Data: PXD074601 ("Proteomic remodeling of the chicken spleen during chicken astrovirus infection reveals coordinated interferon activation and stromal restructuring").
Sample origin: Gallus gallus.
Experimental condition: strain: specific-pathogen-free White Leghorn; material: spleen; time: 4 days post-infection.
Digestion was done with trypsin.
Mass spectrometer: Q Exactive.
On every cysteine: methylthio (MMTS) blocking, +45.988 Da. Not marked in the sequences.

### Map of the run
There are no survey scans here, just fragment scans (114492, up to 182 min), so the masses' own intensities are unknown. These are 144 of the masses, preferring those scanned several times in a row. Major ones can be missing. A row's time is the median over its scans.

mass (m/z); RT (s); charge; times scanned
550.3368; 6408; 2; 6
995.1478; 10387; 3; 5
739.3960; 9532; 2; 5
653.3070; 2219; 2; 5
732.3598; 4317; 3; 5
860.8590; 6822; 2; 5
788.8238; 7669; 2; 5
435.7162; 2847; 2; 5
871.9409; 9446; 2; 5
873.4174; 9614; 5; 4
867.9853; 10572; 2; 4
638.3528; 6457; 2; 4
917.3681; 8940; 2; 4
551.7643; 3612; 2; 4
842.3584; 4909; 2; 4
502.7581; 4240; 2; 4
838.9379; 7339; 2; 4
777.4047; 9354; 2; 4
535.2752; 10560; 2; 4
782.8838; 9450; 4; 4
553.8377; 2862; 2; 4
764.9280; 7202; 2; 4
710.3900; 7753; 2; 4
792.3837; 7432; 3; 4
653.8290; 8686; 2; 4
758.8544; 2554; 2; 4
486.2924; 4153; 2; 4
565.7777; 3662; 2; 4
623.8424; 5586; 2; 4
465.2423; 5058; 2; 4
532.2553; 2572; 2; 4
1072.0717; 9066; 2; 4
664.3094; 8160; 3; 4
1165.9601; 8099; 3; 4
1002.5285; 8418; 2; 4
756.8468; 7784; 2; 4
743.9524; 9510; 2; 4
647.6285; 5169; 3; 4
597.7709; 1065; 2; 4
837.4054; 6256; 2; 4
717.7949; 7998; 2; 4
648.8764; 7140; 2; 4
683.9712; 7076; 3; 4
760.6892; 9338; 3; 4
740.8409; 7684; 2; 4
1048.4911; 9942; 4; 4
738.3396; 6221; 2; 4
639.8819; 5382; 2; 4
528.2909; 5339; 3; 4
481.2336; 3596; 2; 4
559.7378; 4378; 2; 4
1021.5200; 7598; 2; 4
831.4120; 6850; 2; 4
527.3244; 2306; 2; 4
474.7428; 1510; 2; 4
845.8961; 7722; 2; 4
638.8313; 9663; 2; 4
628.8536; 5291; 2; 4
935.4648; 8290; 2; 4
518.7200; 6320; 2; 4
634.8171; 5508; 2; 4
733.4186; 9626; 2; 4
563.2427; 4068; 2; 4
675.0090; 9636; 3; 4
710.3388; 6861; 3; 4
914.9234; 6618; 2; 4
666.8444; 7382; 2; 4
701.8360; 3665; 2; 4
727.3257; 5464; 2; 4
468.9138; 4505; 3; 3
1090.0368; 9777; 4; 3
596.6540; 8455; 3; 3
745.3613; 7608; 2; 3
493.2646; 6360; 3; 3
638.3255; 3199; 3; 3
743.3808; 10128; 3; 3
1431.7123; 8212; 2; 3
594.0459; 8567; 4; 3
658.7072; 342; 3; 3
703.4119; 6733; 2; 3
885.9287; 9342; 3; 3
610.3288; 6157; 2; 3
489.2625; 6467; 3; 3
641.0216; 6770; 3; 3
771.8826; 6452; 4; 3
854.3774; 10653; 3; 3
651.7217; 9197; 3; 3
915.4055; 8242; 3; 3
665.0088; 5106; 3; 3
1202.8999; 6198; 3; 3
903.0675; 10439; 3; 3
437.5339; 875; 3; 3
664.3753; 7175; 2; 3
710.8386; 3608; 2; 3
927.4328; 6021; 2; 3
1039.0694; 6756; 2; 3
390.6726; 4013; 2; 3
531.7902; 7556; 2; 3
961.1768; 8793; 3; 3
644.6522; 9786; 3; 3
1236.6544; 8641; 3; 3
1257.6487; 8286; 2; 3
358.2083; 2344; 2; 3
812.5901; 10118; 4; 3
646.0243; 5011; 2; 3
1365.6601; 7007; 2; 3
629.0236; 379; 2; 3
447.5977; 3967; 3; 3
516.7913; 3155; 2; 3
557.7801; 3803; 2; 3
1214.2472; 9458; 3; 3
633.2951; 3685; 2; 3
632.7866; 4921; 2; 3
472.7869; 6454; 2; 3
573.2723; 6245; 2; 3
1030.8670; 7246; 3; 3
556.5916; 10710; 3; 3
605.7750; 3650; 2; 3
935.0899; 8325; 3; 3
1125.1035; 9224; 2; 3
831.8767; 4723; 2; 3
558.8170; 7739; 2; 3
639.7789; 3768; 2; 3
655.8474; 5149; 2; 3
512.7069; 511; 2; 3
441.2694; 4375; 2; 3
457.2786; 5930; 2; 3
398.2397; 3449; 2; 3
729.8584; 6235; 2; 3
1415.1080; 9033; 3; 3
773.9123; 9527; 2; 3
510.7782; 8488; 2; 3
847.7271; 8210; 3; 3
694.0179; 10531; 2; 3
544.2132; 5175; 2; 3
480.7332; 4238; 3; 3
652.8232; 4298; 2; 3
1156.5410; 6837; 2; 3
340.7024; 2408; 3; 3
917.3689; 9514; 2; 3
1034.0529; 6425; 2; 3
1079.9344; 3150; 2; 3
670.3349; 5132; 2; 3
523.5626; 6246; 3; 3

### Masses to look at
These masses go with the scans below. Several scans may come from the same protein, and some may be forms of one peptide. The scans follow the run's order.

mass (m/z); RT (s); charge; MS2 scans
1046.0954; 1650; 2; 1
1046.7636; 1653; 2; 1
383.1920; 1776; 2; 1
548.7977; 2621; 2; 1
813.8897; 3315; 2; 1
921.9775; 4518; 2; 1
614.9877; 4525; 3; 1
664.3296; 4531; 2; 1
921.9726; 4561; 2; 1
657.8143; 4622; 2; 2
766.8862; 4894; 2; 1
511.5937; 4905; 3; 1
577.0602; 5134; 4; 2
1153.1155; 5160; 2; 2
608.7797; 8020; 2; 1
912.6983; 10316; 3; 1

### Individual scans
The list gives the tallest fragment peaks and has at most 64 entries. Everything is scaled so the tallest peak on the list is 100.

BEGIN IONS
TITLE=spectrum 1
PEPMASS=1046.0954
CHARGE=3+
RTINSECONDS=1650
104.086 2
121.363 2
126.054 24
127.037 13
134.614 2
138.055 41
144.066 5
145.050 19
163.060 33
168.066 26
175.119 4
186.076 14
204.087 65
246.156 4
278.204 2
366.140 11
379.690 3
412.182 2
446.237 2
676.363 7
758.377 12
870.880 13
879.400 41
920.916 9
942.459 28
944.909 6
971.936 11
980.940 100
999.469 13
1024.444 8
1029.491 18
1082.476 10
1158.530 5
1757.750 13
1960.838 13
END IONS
Suggested sequence: APEN(HexNAc2Hex6)STESPSPSGAAEAR (90%)
Peak labels:
oxonium HexNAc fragment	138.055
oxonium HexNAc fragment	144.066
oxonium HexNAc-2H2O	168.066
y1	175.119
oxonium HexNAc-H2O	186.076
oxonium HexNAc	204.087
y2	246.156
oxonium HexHexNAc	366.140
y8^2+	379.690
b4	412.182
y4	446.237
y8	758.377
Y0^2+	879.400
y10	942.459
Y1^2+	980.940
y11	1029.491
Y2^2+	1082.476
y12	1158.530

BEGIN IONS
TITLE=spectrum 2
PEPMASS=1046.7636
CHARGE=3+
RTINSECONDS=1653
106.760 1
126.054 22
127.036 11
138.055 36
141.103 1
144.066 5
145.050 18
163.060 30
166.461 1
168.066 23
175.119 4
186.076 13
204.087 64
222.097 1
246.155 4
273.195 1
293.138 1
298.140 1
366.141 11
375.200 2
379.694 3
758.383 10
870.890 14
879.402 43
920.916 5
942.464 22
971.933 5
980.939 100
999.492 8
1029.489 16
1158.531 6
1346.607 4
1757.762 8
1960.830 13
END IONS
Suggested sequence: APEN(HexNAc2Hex6)STESPSPSGAAEAR isolated at M+2 (90%)
Peak labels:
oxonium HexNAc fragment	138.055
a2	141.103
oxonium HexNAc fragment	144.066
oxonium HexNAc-2H2O	168.066
y1	175.119
oxonium HexNAc-H2O	186.076
oxonium HexNAc	204.087
y2	246.155
b3	298.140
oxonium HexHexNAc	366.141
y3	375.200
y8^2+	379.694
y8	758.383
Y0^2+	879.402
y10	942.464
Y1^2+	980.939
y11	1029.489
y12	1158.531
y14	1346.607
Y0	1757.762

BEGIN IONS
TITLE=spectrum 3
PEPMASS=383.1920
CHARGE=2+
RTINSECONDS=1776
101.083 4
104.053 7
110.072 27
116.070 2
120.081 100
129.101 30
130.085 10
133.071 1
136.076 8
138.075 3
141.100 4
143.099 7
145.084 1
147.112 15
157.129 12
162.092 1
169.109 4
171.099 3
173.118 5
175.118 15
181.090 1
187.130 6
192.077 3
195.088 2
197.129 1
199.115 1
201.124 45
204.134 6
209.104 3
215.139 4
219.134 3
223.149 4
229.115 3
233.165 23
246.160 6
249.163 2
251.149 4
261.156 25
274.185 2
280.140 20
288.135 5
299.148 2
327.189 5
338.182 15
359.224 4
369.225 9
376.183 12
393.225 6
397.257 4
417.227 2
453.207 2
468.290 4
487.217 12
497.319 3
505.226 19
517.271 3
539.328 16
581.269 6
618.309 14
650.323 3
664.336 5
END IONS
Suggested sequence: FLEN(deam)GGK (98%)
Peak labels:
immonium F	120.081
y1-H2O	129.101
y1-NH3	130.085
y1	147.112
y2	204.134
a2	233.165
b2	261.156
y4	376.183
b4-H2O	487.217
b4	505.226
y6	618.309

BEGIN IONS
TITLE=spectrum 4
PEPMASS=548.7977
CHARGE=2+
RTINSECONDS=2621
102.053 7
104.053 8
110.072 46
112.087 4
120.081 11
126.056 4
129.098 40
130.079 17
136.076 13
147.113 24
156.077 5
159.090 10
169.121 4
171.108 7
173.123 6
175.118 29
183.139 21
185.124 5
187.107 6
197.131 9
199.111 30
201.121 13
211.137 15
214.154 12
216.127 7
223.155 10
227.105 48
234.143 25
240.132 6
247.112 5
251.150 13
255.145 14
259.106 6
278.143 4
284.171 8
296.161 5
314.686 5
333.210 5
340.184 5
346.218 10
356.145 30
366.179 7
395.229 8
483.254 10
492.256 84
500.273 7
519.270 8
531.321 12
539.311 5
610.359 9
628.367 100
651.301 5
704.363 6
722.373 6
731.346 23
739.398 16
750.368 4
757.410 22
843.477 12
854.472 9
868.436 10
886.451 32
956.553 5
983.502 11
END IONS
Suggested sequence: LPEEPPTVSK (99%)
Peak labels:
y1	147.113
y2	234.143
int PPT	296.161
y6^2+	314.686
y3	333.210
b3	340.184
int PEE	356.145
int PPTV	395.229
y9-H2O^2+	483.254
y9^2+	492.256
y6-H2O	610.359
y6	628.367
int PEEPPT	651.301
y7-H2O	739.398
y7	757.410
y8-H2O	868.436
y8	886.451
y9	983.502

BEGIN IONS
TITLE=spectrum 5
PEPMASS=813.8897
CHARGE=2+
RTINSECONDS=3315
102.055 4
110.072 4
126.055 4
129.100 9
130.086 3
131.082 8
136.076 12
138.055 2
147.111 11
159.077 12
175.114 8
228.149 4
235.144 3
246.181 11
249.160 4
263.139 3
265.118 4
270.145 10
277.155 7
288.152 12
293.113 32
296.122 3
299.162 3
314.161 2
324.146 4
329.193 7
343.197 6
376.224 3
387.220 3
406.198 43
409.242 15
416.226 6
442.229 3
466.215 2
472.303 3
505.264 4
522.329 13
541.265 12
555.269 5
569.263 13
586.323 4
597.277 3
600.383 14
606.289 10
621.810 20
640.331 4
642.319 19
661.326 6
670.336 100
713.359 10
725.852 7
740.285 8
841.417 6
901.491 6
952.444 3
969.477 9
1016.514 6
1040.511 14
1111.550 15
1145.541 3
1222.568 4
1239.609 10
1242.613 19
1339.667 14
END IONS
Suggested sequence: SAEPPEDWDTRPVK (99%)
Peak labels:
immonium E	102.055
y1-NH3	130.086
a2	131.082
y1	147.111
b2	159.077
y2	246.181
y5	600.383
y10^2+	621.810
y11-H2O^2+	661.326
y11^2+	670.336
y12-H2O^2+	725.852
int PPEDWD	740.285
y7	901.491
y8	1016.514
y10	1242.613
y11	1339.667

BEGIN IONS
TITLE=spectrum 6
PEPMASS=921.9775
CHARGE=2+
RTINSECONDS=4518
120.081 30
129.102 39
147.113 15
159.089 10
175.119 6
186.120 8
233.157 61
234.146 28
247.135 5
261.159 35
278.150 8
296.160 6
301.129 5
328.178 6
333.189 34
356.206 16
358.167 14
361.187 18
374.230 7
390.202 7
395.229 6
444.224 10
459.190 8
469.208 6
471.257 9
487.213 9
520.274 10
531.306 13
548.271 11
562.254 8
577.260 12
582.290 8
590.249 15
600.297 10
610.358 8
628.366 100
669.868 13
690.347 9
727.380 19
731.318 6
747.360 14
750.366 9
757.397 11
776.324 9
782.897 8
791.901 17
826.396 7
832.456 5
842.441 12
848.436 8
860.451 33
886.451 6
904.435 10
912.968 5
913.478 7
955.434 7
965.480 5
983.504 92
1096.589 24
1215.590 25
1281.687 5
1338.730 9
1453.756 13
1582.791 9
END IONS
Compared with scan 3, the neutral mass is about 1077.57 Da heavier. Recurring here: scan 3's b2 and y1. Shifted by that mass: that scan's y4 to 1453.756 (y14 here).
Suggested sequence: FLEN(deam)GGKLPEEPPTVSK (99%)
Peak labels:
immonium F	120.081
y1-H2O	129.102
y1	147.113
y2	234.146
b2	261.159
int PPT-H2O	278.150
int PPT	296.160
b3	390.202
int PPTV	395.229
b4-H2O	487.213
y5	531.306
b5	562.254
y6-H2O	610.358
y6	628.366
y13^2+	669.868
y14^2+	727.380
b7	747.360
y15-H2O^2+	782.897
y15^2+	791.901
a8	832.456
b8-H2O	842.441
y16^2+	848.436
b8	860.451
y8	886.451
parent-H2O^2+	912.968
y9	983.504
y10	1096.589
b11	1215.590
y13	1338.730
y14	1453.756
y15	1582.791

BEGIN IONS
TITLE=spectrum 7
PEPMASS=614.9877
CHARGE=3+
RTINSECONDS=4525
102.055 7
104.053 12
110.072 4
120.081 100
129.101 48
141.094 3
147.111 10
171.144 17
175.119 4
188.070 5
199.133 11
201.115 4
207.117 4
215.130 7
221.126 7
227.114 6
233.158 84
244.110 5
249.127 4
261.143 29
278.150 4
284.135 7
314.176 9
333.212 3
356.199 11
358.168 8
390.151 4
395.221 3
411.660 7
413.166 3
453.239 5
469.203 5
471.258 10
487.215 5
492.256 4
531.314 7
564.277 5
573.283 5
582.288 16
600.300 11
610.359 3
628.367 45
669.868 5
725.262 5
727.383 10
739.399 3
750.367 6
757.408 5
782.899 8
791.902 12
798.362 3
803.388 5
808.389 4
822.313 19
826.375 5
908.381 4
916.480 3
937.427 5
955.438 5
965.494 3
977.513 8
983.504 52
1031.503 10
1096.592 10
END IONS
The same neutral mass as scan 6, at another charge and at about the same time. The peaks in common include that scan's y1, y5, y6, y9, y10, y13^2+, y14^2+ and y15^2+.
Suggested sequence: FLEN(deam)GGKLPEEPPTVSK (99%)
Peak labels:
immonium E	102.055
immonium F	120.081
y1-H2O	129.101
y1	147.111
y3	333.212
b4-H2O	487.215
y9^2+	492.256
y5	531.314
y6-H2O	610.359
y6	628.367
y13^2+	669.868
y14^2+	727.383
y7-H2O	739.399
y7	757.408
y15-H2O^2+	782.899
y15^2+	791.902
y9-H2O	965.494
y9	983.504
y10	1096.592

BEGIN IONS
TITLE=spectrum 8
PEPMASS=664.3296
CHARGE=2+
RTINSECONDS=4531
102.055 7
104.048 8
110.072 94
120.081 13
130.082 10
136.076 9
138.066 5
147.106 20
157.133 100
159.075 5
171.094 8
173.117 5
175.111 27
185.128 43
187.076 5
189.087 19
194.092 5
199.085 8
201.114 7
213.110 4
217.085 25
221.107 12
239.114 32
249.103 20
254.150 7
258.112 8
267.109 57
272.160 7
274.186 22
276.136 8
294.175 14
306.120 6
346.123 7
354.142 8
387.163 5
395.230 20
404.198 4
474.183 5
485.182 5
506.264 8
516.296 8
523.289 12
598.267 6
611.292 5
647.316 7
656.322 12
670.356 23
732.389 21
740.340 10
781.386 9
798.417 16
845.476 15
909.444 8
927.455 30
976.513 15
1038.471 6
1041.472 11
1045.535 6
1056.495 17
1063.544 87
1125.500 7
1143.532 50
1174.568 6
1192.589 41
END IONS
Suggested sequence: ALSEEQFQTFK (99%)
Peak labels:
immonium E	102.055
immonium F	120.081
a2	157.133
b2	185.128
b3-H2O	254.150
b3	272.160
int SEE	346.123
y3	395.230
int SEEQ	474.183
y4-NH3	506.264
y4	523.289
y5	670.356
y6-NH3	781.386
y6	798.417
y7-H2O	909.444
y7	927.455
y8	1056.495
y9	1143.532
Probably mixed in: HESMISELEVR, charge 2, m/z 665.33; its peaks: b2 267.109, y2 274.186, b3 354.142, b4 485.182, b5 598.267, y6 732.389, y7 845.476, y8 976.513, y9 1063.544, y10 1192.589

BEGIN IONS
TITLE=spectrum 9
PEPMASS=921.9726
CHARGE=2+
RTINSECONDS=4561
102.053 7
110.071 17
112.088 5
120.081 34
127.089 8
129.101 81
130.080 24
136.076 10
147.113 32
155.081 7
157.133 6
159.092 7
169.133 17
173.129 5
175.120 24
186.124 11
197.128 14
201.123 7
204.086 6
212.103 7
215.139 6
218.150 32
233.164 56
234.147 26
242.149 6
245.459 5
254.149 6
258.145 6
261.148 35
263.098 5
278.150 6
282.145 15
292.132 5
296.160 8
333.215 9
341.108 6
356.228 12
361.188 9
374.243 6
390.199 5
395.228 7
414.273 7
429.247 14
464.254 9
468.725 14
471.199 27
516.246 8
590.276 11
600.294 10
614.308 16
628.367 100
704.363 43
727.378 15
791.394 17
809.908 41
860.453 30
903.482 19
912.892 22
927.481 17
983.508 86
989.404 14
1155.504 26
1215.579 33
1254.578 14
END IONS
Suggested sequence: FLEN(deam)GGKLPEEPPTVSK (45%); or none of these (55%)
Peak labels:
immonium F	120.081
y1-H2O	129.101
y1	147.113
a2	233.164
y2	234.147
int PPT-H2O	278.150
int PPT	296.160
y3	333.215
int GGKL	356.228
b3	390.199
int PPTV	395.228
y6	628.367
y14^2+	727.378
b8	860.453
y9	983.508
b11	1215.579

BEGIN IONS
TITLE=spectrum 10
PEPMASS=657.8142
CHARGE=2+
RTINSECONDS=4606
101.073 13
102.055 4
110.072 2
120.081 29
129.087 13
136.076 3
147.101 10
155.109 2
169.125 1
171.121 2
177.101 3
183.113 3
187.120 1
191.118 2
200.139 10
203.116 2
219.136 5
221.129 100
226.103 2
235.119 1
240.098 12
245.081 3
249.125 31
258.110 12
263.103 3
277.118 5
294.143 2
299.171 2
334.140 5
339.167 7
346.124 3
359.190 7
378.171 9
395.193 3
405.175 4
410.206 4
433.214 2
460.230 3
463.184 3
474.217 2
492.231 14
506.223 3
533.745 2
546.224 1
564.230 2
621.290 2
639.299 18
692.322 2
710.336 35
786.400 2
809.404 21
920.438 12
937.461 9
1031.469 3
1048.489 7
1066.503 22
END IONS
Suggested sequence: TFEQVAFDETK (99%)
Peak labels:
immonium Q	101.073
immonium E	102.055
immonium F	120.081
a2	221.129
int EQ-H2O	240.098
b2	249.125
int EQ	258.110
int FD	263.103
int FE	277.118
int QVA	299.171
int AFD	334.140
int DET	346.124
y3-H2O	359.190
b3	378.171
int FEQ	405.175
y8-H2O^2+	460.230
int AFDE	463.184
y4-H2O	474.217
y4	492.231
b4	506.223
y5-H2O	621.290
y5	639.299
y6-H2O	692.322
y6	710.336
y7	809.404
y8-NH3	920.438
y8	937.461
y9-H2O	1048.489
y9	1066.503

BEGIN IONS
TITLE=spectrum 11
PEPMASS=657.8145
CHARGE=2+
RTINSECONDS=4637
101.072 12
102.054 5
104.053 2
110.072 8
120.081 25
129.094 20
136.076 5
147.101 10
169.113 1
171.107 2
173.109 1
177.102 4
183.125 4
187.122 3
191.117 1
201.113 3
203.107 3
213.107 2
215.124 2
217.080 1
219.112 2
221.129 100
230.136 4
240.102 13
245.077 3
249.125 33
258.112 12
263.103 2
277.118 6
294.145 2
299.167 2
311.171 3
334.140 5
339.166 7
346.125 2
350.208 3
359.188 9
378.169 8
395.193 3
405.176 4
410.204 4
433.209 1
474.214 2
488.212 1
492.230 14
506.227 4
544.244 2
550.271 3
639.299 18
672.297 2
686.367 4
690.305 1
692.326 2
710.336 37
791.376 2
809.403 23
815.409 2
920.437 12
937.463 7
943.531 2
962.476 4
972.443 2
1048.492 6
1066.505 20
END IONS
Same precursor as scan 10. Shared peaks include scan 10's b3, b4, y4, y5, y6, y7, y8 and y9.
Suggested sequence: TFEQVAFDETK (99%)
Peak labels:
immonium Q	101.072
immonium E	102.054
immonium F	120.081
int AF-CO	191.117
int DE-CO	217.080
int AF	219.112
a2	221.129
int DE	245.077
b2	249.125
int FD	263.103
int FE	277.118
int AFD	334.140
int DET	346.125
b3	378.169
int FEQ	405.176
int VAFD	433.209
b4-H2O	488.212
y4	492.230
b4	506.227
y5	639.299
y6-H2O	692.326
y6	710.336
y7	809.403
y8-NH3	920.437
y8	937.463
y9-H2O	1048.492
y9	1066.505

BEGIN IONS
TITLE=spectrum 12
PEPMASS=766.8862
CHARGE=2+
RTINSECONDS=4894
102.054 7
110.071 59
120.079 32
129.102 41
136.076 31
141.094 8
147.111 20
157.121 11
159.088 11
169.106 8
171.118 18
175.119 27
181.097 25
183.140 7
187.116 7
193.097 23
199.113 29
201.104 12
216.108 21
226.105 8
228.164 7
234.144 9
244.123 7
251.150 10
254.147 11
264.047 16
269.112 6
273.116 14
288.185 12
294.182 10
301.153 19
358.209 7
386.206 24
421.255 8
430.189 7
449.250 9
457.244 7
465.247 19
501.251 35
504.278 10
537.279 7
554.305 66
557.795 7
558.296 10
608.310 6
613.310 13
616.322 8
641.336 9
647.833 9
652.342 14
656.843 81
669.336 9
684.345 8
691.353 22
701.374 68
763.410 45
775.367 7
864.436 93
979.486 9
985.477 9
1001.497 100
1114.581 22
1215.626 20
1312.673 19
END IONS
Suggested sequence: GYPTLHYFPAGPGR (99%)
Peak labels:
immonium H	110.071
immonium F	120.079
immonium Y	136.076
y1	175.119
a2	193.097
int LH	251.150
int PTLH	449.250
y9^2+	501.251
y6-NH3	537.279
y6	554.305
y10^2+	557.795
a6	641.336
y12-H2O^2+	647.833
y12^2+	656.843
b6	669.336
y7-NH3	684.345
y7	701.374
y8	864.436
y9	1001.497
y10	1114.581
y11	1215.626
y12	1312.673

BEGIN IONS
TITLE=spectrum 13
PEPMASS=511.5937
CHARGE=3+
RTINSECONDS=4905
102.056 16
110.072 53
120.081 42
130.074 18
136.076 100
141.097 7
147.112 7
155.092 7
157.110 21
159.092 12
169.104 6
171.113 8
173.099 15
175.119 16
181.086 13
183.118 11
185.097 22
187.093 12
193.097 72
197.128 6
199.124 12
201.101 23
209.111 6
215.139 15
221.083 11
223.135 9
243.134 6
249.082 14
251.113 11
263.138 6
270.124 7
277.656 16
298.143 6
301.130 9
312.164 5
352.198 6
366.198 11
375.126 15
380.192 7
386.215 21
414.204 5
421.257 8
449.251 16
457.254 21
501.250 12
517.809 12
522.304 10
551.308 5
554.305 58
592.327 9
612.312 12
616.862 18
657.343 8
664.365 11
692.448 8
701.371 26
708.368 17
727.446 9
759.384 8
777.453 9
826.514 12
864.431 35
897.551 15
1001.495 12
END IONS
Same neutral mass as scan 12, in a different charge state and at about the same time. Recurring here: that scan's y1, y6, y7, y8, y9 and y9^2+.
Suggested sequence: GYPTLHYFPAGPGR (99%)
Peak labels:
immonium H	110.072
immonium F	120.081
immonium Y	136.076
y1-H2O	157.110
y1	175.119
y4-NH3^2+	185.097
a2	193.097
int TL-H2O	197.128
int TL	215.139
y6^2+	277.656
int HY	301.130
y3-NH3	312.164
int TLH	352.198
int PAGPG	380.192
y4	386.215
int PTLH	449.251
y5	457.254
y9^2+	501.250
y6	554.305
int PTLHY	612.312
y7	701.371
int PTLHYF	759.384
y8	864.431
y9	1001.495

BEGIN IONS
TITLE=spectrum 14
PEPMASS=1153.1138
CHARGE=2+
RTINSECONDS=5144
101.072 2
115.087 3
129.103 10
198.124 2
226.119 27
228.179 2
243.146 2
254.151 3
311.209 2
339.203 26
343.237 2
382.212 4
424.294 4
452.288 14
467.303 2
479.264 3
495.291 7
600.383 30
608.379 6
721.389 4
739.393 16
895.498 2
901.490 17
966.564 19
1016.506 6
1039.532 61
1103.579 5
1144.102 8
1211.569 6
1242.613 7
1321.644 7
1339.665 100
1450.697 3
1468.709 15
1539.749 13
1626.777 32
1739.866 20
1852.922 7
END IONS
Relative to scan 5, the neutral mass is about 678.45 Da heavier. Recurring here: scan 5's y5, y7, y10 and y11.
Suggested sequence: VKPQLLSAEPPEDWDTRPVK (99%)
Peak labels:
immonium Q	101.072
y1-H2O	129.103
int PQ-CO	198.124
int PQ	226.119
int PQL	339.203
y3	343.237
int PQLL	452.288
y5	600.383
y7	901.490
b9	966.564
y18^2+	1039.532
y19^2+	1103.579
parent-H2O^2+	1144.102
y10	1242.613
y11-H2O	1321.644
y11	1339.665
y12-H2O	1450.697
y12	1468.709
y13	1539.749
y14	1626.777
y15	1739.866

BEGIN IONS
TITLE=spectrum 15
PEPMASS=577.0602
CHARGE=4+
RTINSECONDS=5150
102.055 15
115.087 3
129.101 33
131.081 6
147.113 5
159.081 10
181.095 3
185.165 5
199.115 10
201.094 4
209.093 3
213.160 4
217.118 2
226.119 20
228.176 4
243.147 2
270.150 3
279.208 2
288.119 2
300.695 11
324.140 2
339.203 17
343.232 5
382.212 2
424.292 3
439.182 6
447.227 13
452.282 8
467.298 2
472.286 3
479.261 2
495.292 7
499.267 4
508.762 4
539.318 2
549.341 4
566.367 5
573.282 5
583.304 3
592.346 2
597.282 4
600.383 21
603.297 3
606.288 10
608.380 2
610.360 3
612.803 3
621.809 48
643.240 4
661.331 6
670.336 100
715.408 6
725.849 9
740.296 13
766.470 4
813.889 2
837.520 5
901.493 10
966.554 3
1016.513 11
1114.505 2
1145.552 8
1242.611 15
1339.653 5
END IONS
The same neutral mass as scan 14, in a different charge state and at about the same time. Recurring here: that scan's b9, y3, y5, y7, y10 and y11.
Suggested sequence: VKPQLLSAEPPEDWDTRPVK (99%)
Peak labels:
immonium E	102.055
y1-H2O	129.101
y1	147.113
int PQ	226.119
int SAE	288.119
y5^2+	300.695
int PQL	339.203
y3	343.232
int PPED	439.182
y11^3+	447.227
int KPQL	467.298
y8^2+	508.762
int PQLLS	539.318
b5-NH3	549.341
b5	566.367
y9^2+	573.282
y5	600.383
int PQLLSA	610.360
y10-H2O^2+	612.803
y10^2+	621.809
int PEDWD	643.240
y11-H2O^2+	661.331
y11^2+	670.336
y6	715.408
y12-H2O^2+	725.849
y14^2+	813.889
b8	837.520
y7	901.493
b9	966.554
y8	1016.513
y9	1145.552
y10	1242.611
y11	1339.653

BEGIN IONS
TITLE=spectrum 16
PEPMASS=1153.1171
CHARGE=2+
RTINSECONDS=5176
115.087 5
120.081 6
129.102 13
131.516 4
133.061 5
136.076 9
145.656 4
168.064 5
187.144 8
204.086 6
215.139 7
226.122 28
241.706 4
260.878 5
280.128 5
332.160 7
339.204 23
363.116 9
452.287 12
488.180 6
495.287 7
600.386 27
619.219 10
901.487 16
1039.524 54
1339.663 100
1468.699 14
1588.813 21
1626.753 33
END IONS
The same precursor as scan 14. The peaks in common include scan 14's y5, y7, y11, y12, y14 and y18^2+.
Suggested sequence: VKPQLLSAEPPEDWDTRPVK (90%)
Peak labels:
y1-H2O	129.102
int PQL	339.204
int PQLL	452.287
y5	600.386
y7	901.487
y18^2+	1039.524
y11	1339.663
y12	1468.699
y14	1626.753

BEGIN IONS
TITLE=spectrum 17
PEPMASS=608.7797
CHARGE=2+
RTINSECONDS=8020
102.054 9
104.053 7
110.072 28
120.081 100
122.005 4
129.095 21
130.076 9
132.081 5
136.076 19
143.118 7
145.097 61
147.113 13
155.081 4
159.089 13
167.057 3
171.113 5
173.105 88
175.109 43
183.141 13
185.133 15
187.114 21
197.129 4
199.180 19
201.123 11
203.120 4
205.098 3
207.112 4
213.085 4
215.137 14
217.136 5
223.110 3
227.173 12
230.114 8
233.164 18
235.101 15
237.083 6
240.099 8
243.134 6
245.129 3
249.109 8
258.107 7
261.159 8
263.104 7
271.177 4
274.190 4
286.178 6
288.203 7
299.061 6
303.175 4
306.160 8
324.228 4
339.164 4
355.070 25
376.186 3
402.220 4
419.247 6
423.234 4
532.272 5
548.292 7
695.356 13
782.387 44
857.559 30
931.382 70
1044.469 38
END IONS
Suggested sequence: TALCSFEMLR (99%)
Peak labels:
immonium E	102.054
immonium M	104.053
immonium F	120.081
a2	145.097
b2-H2O	155.081
y2-NH3	271.177
b3	286.178
y2	288.203
y3-NH3	402.220
y3	419.247
y4	548.292
y5	695.356
y6	782.387
y7	931.382
y8	1044.469

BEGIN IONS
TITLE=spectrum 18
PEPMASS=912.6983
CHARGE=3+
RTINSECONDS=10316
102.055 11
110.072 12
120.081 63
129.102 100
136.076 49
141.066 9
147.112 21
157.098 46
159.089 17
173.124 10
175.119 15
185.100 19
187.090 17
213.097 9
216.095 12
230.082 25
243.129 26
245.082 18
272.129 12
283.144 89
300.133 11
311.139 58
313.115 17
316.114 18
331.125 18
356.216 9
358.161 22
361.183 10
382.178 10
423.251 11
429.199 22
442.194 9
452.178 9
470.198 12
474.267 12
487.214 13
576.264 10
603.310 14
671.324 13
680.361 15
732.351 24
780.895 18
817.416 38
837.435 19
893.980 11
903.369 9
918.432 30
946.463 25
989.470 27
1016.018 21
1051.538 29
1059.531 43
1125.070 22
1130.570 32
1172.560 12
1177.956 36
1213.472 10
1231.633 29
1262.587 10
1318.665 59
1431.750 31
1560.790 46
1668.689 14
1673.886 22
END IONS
Suggested sequence: FYAPW(ox)CTHCQEMAAAWEELGER (75%); or FYAP(ox)WCTHCQEMAAAWEELGER (10%); or FYAPWCTHCQEM(ox)AAAWEELGER (10%)
The doubt is over which residue is modified.
Peak labels (top candidate):
immonium E	102.055
immonium H	110.072
immonium F	120.081
immonium Y	136.076
immonium W	159.089
y1	175.119
a2	283.144
b2	311.139
y3	361.183
b3	382.178
int EELG	429.199
y4	474.267
y5	603.310
y6	732.351
y15^2+	903.369
y7	918.432
y8	989.470
y19^2+	1177.956
y20^2+	1213.472
y11	1262.587
y14	1668.689
Probably mixed in: GVDNTFADELIELSTALEHQEYIK, charge 3, m/z 912.45; its peaks: y1 147.112, b2 157.098, b5 487.214, y5 680.361, y6 817.416, y7 946.463, y10 1231.633, y11 1318.665, y12 1431.750, y13 1560.790, y14 1673.886

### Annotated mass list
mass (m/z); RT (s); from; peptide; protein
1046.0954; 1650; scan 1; APEN(HexNAc2Hex6)STESPSPSGAAEAR; PDIA2
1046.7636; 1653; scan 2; APEN(HexNAc2Hex6)STESPSPSGAAEAR isolated at M+2; PDIA2
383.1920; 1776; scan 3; FLEN(deam)GGK; PDIA2
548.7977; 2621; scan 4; LPEEPPTVSK; PDIA2
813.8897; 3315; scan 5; SAEPPEDWDTRPVK; PDIA2
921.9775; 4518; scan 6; FLEN(deam)GGKLPEEPPTVSK; PDIA2
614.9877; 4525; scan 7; FLEN(deam)GGKLPEEPPTVSK; PDIA2
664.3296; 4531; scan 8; ALSEEQFQTFK; Death domain-containing protein (A0A8V0ZTG3)
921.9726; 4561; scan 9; FLEN(deam)GGKLPEEPPTVSK (only a guess); PDIA2, if the peptide is right
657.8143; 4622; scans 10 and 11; TFEQVAFDETK; PDIA2
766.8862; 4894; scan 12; GYPTLHYFPAGPGR; PDIA2
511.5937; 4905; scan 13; GYPTLHYFPAGPGR; PDIA2
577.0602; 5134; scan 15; VKPQLLSAEPPEDWDTRPVK; PDIA2
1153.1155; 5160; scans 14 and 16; VKPQLLSAEPPEDWDTRPVK; PDIA2
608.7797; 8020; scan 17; TALCSFEMLR; Death domain-containing protein (A0A8V0ZTG3)
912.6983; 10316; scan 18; FYAPW(ox)CTHCQEMAAAWEELGER (site uncertain); PDIA2

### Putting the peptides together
- Scans 1, 2, 3, 4, 5, 6, 7, 10, 11, 12, 13, 14, 15, 16 and 18: 9 peptides of protein disulfide-isomerase (PDIA2, A0A1D5PKM6). These scans cover residues 384-403, 409-419, 425-446, 472-485 and 502-536 of its 539 residues. Scan 9 may belong here too.
- Scans 8 and 17: 2 peptides of Death domain-containing protein (A0A8V0ZTG3). These scans cover residues 25-35 and 121-130 of its 165 residues.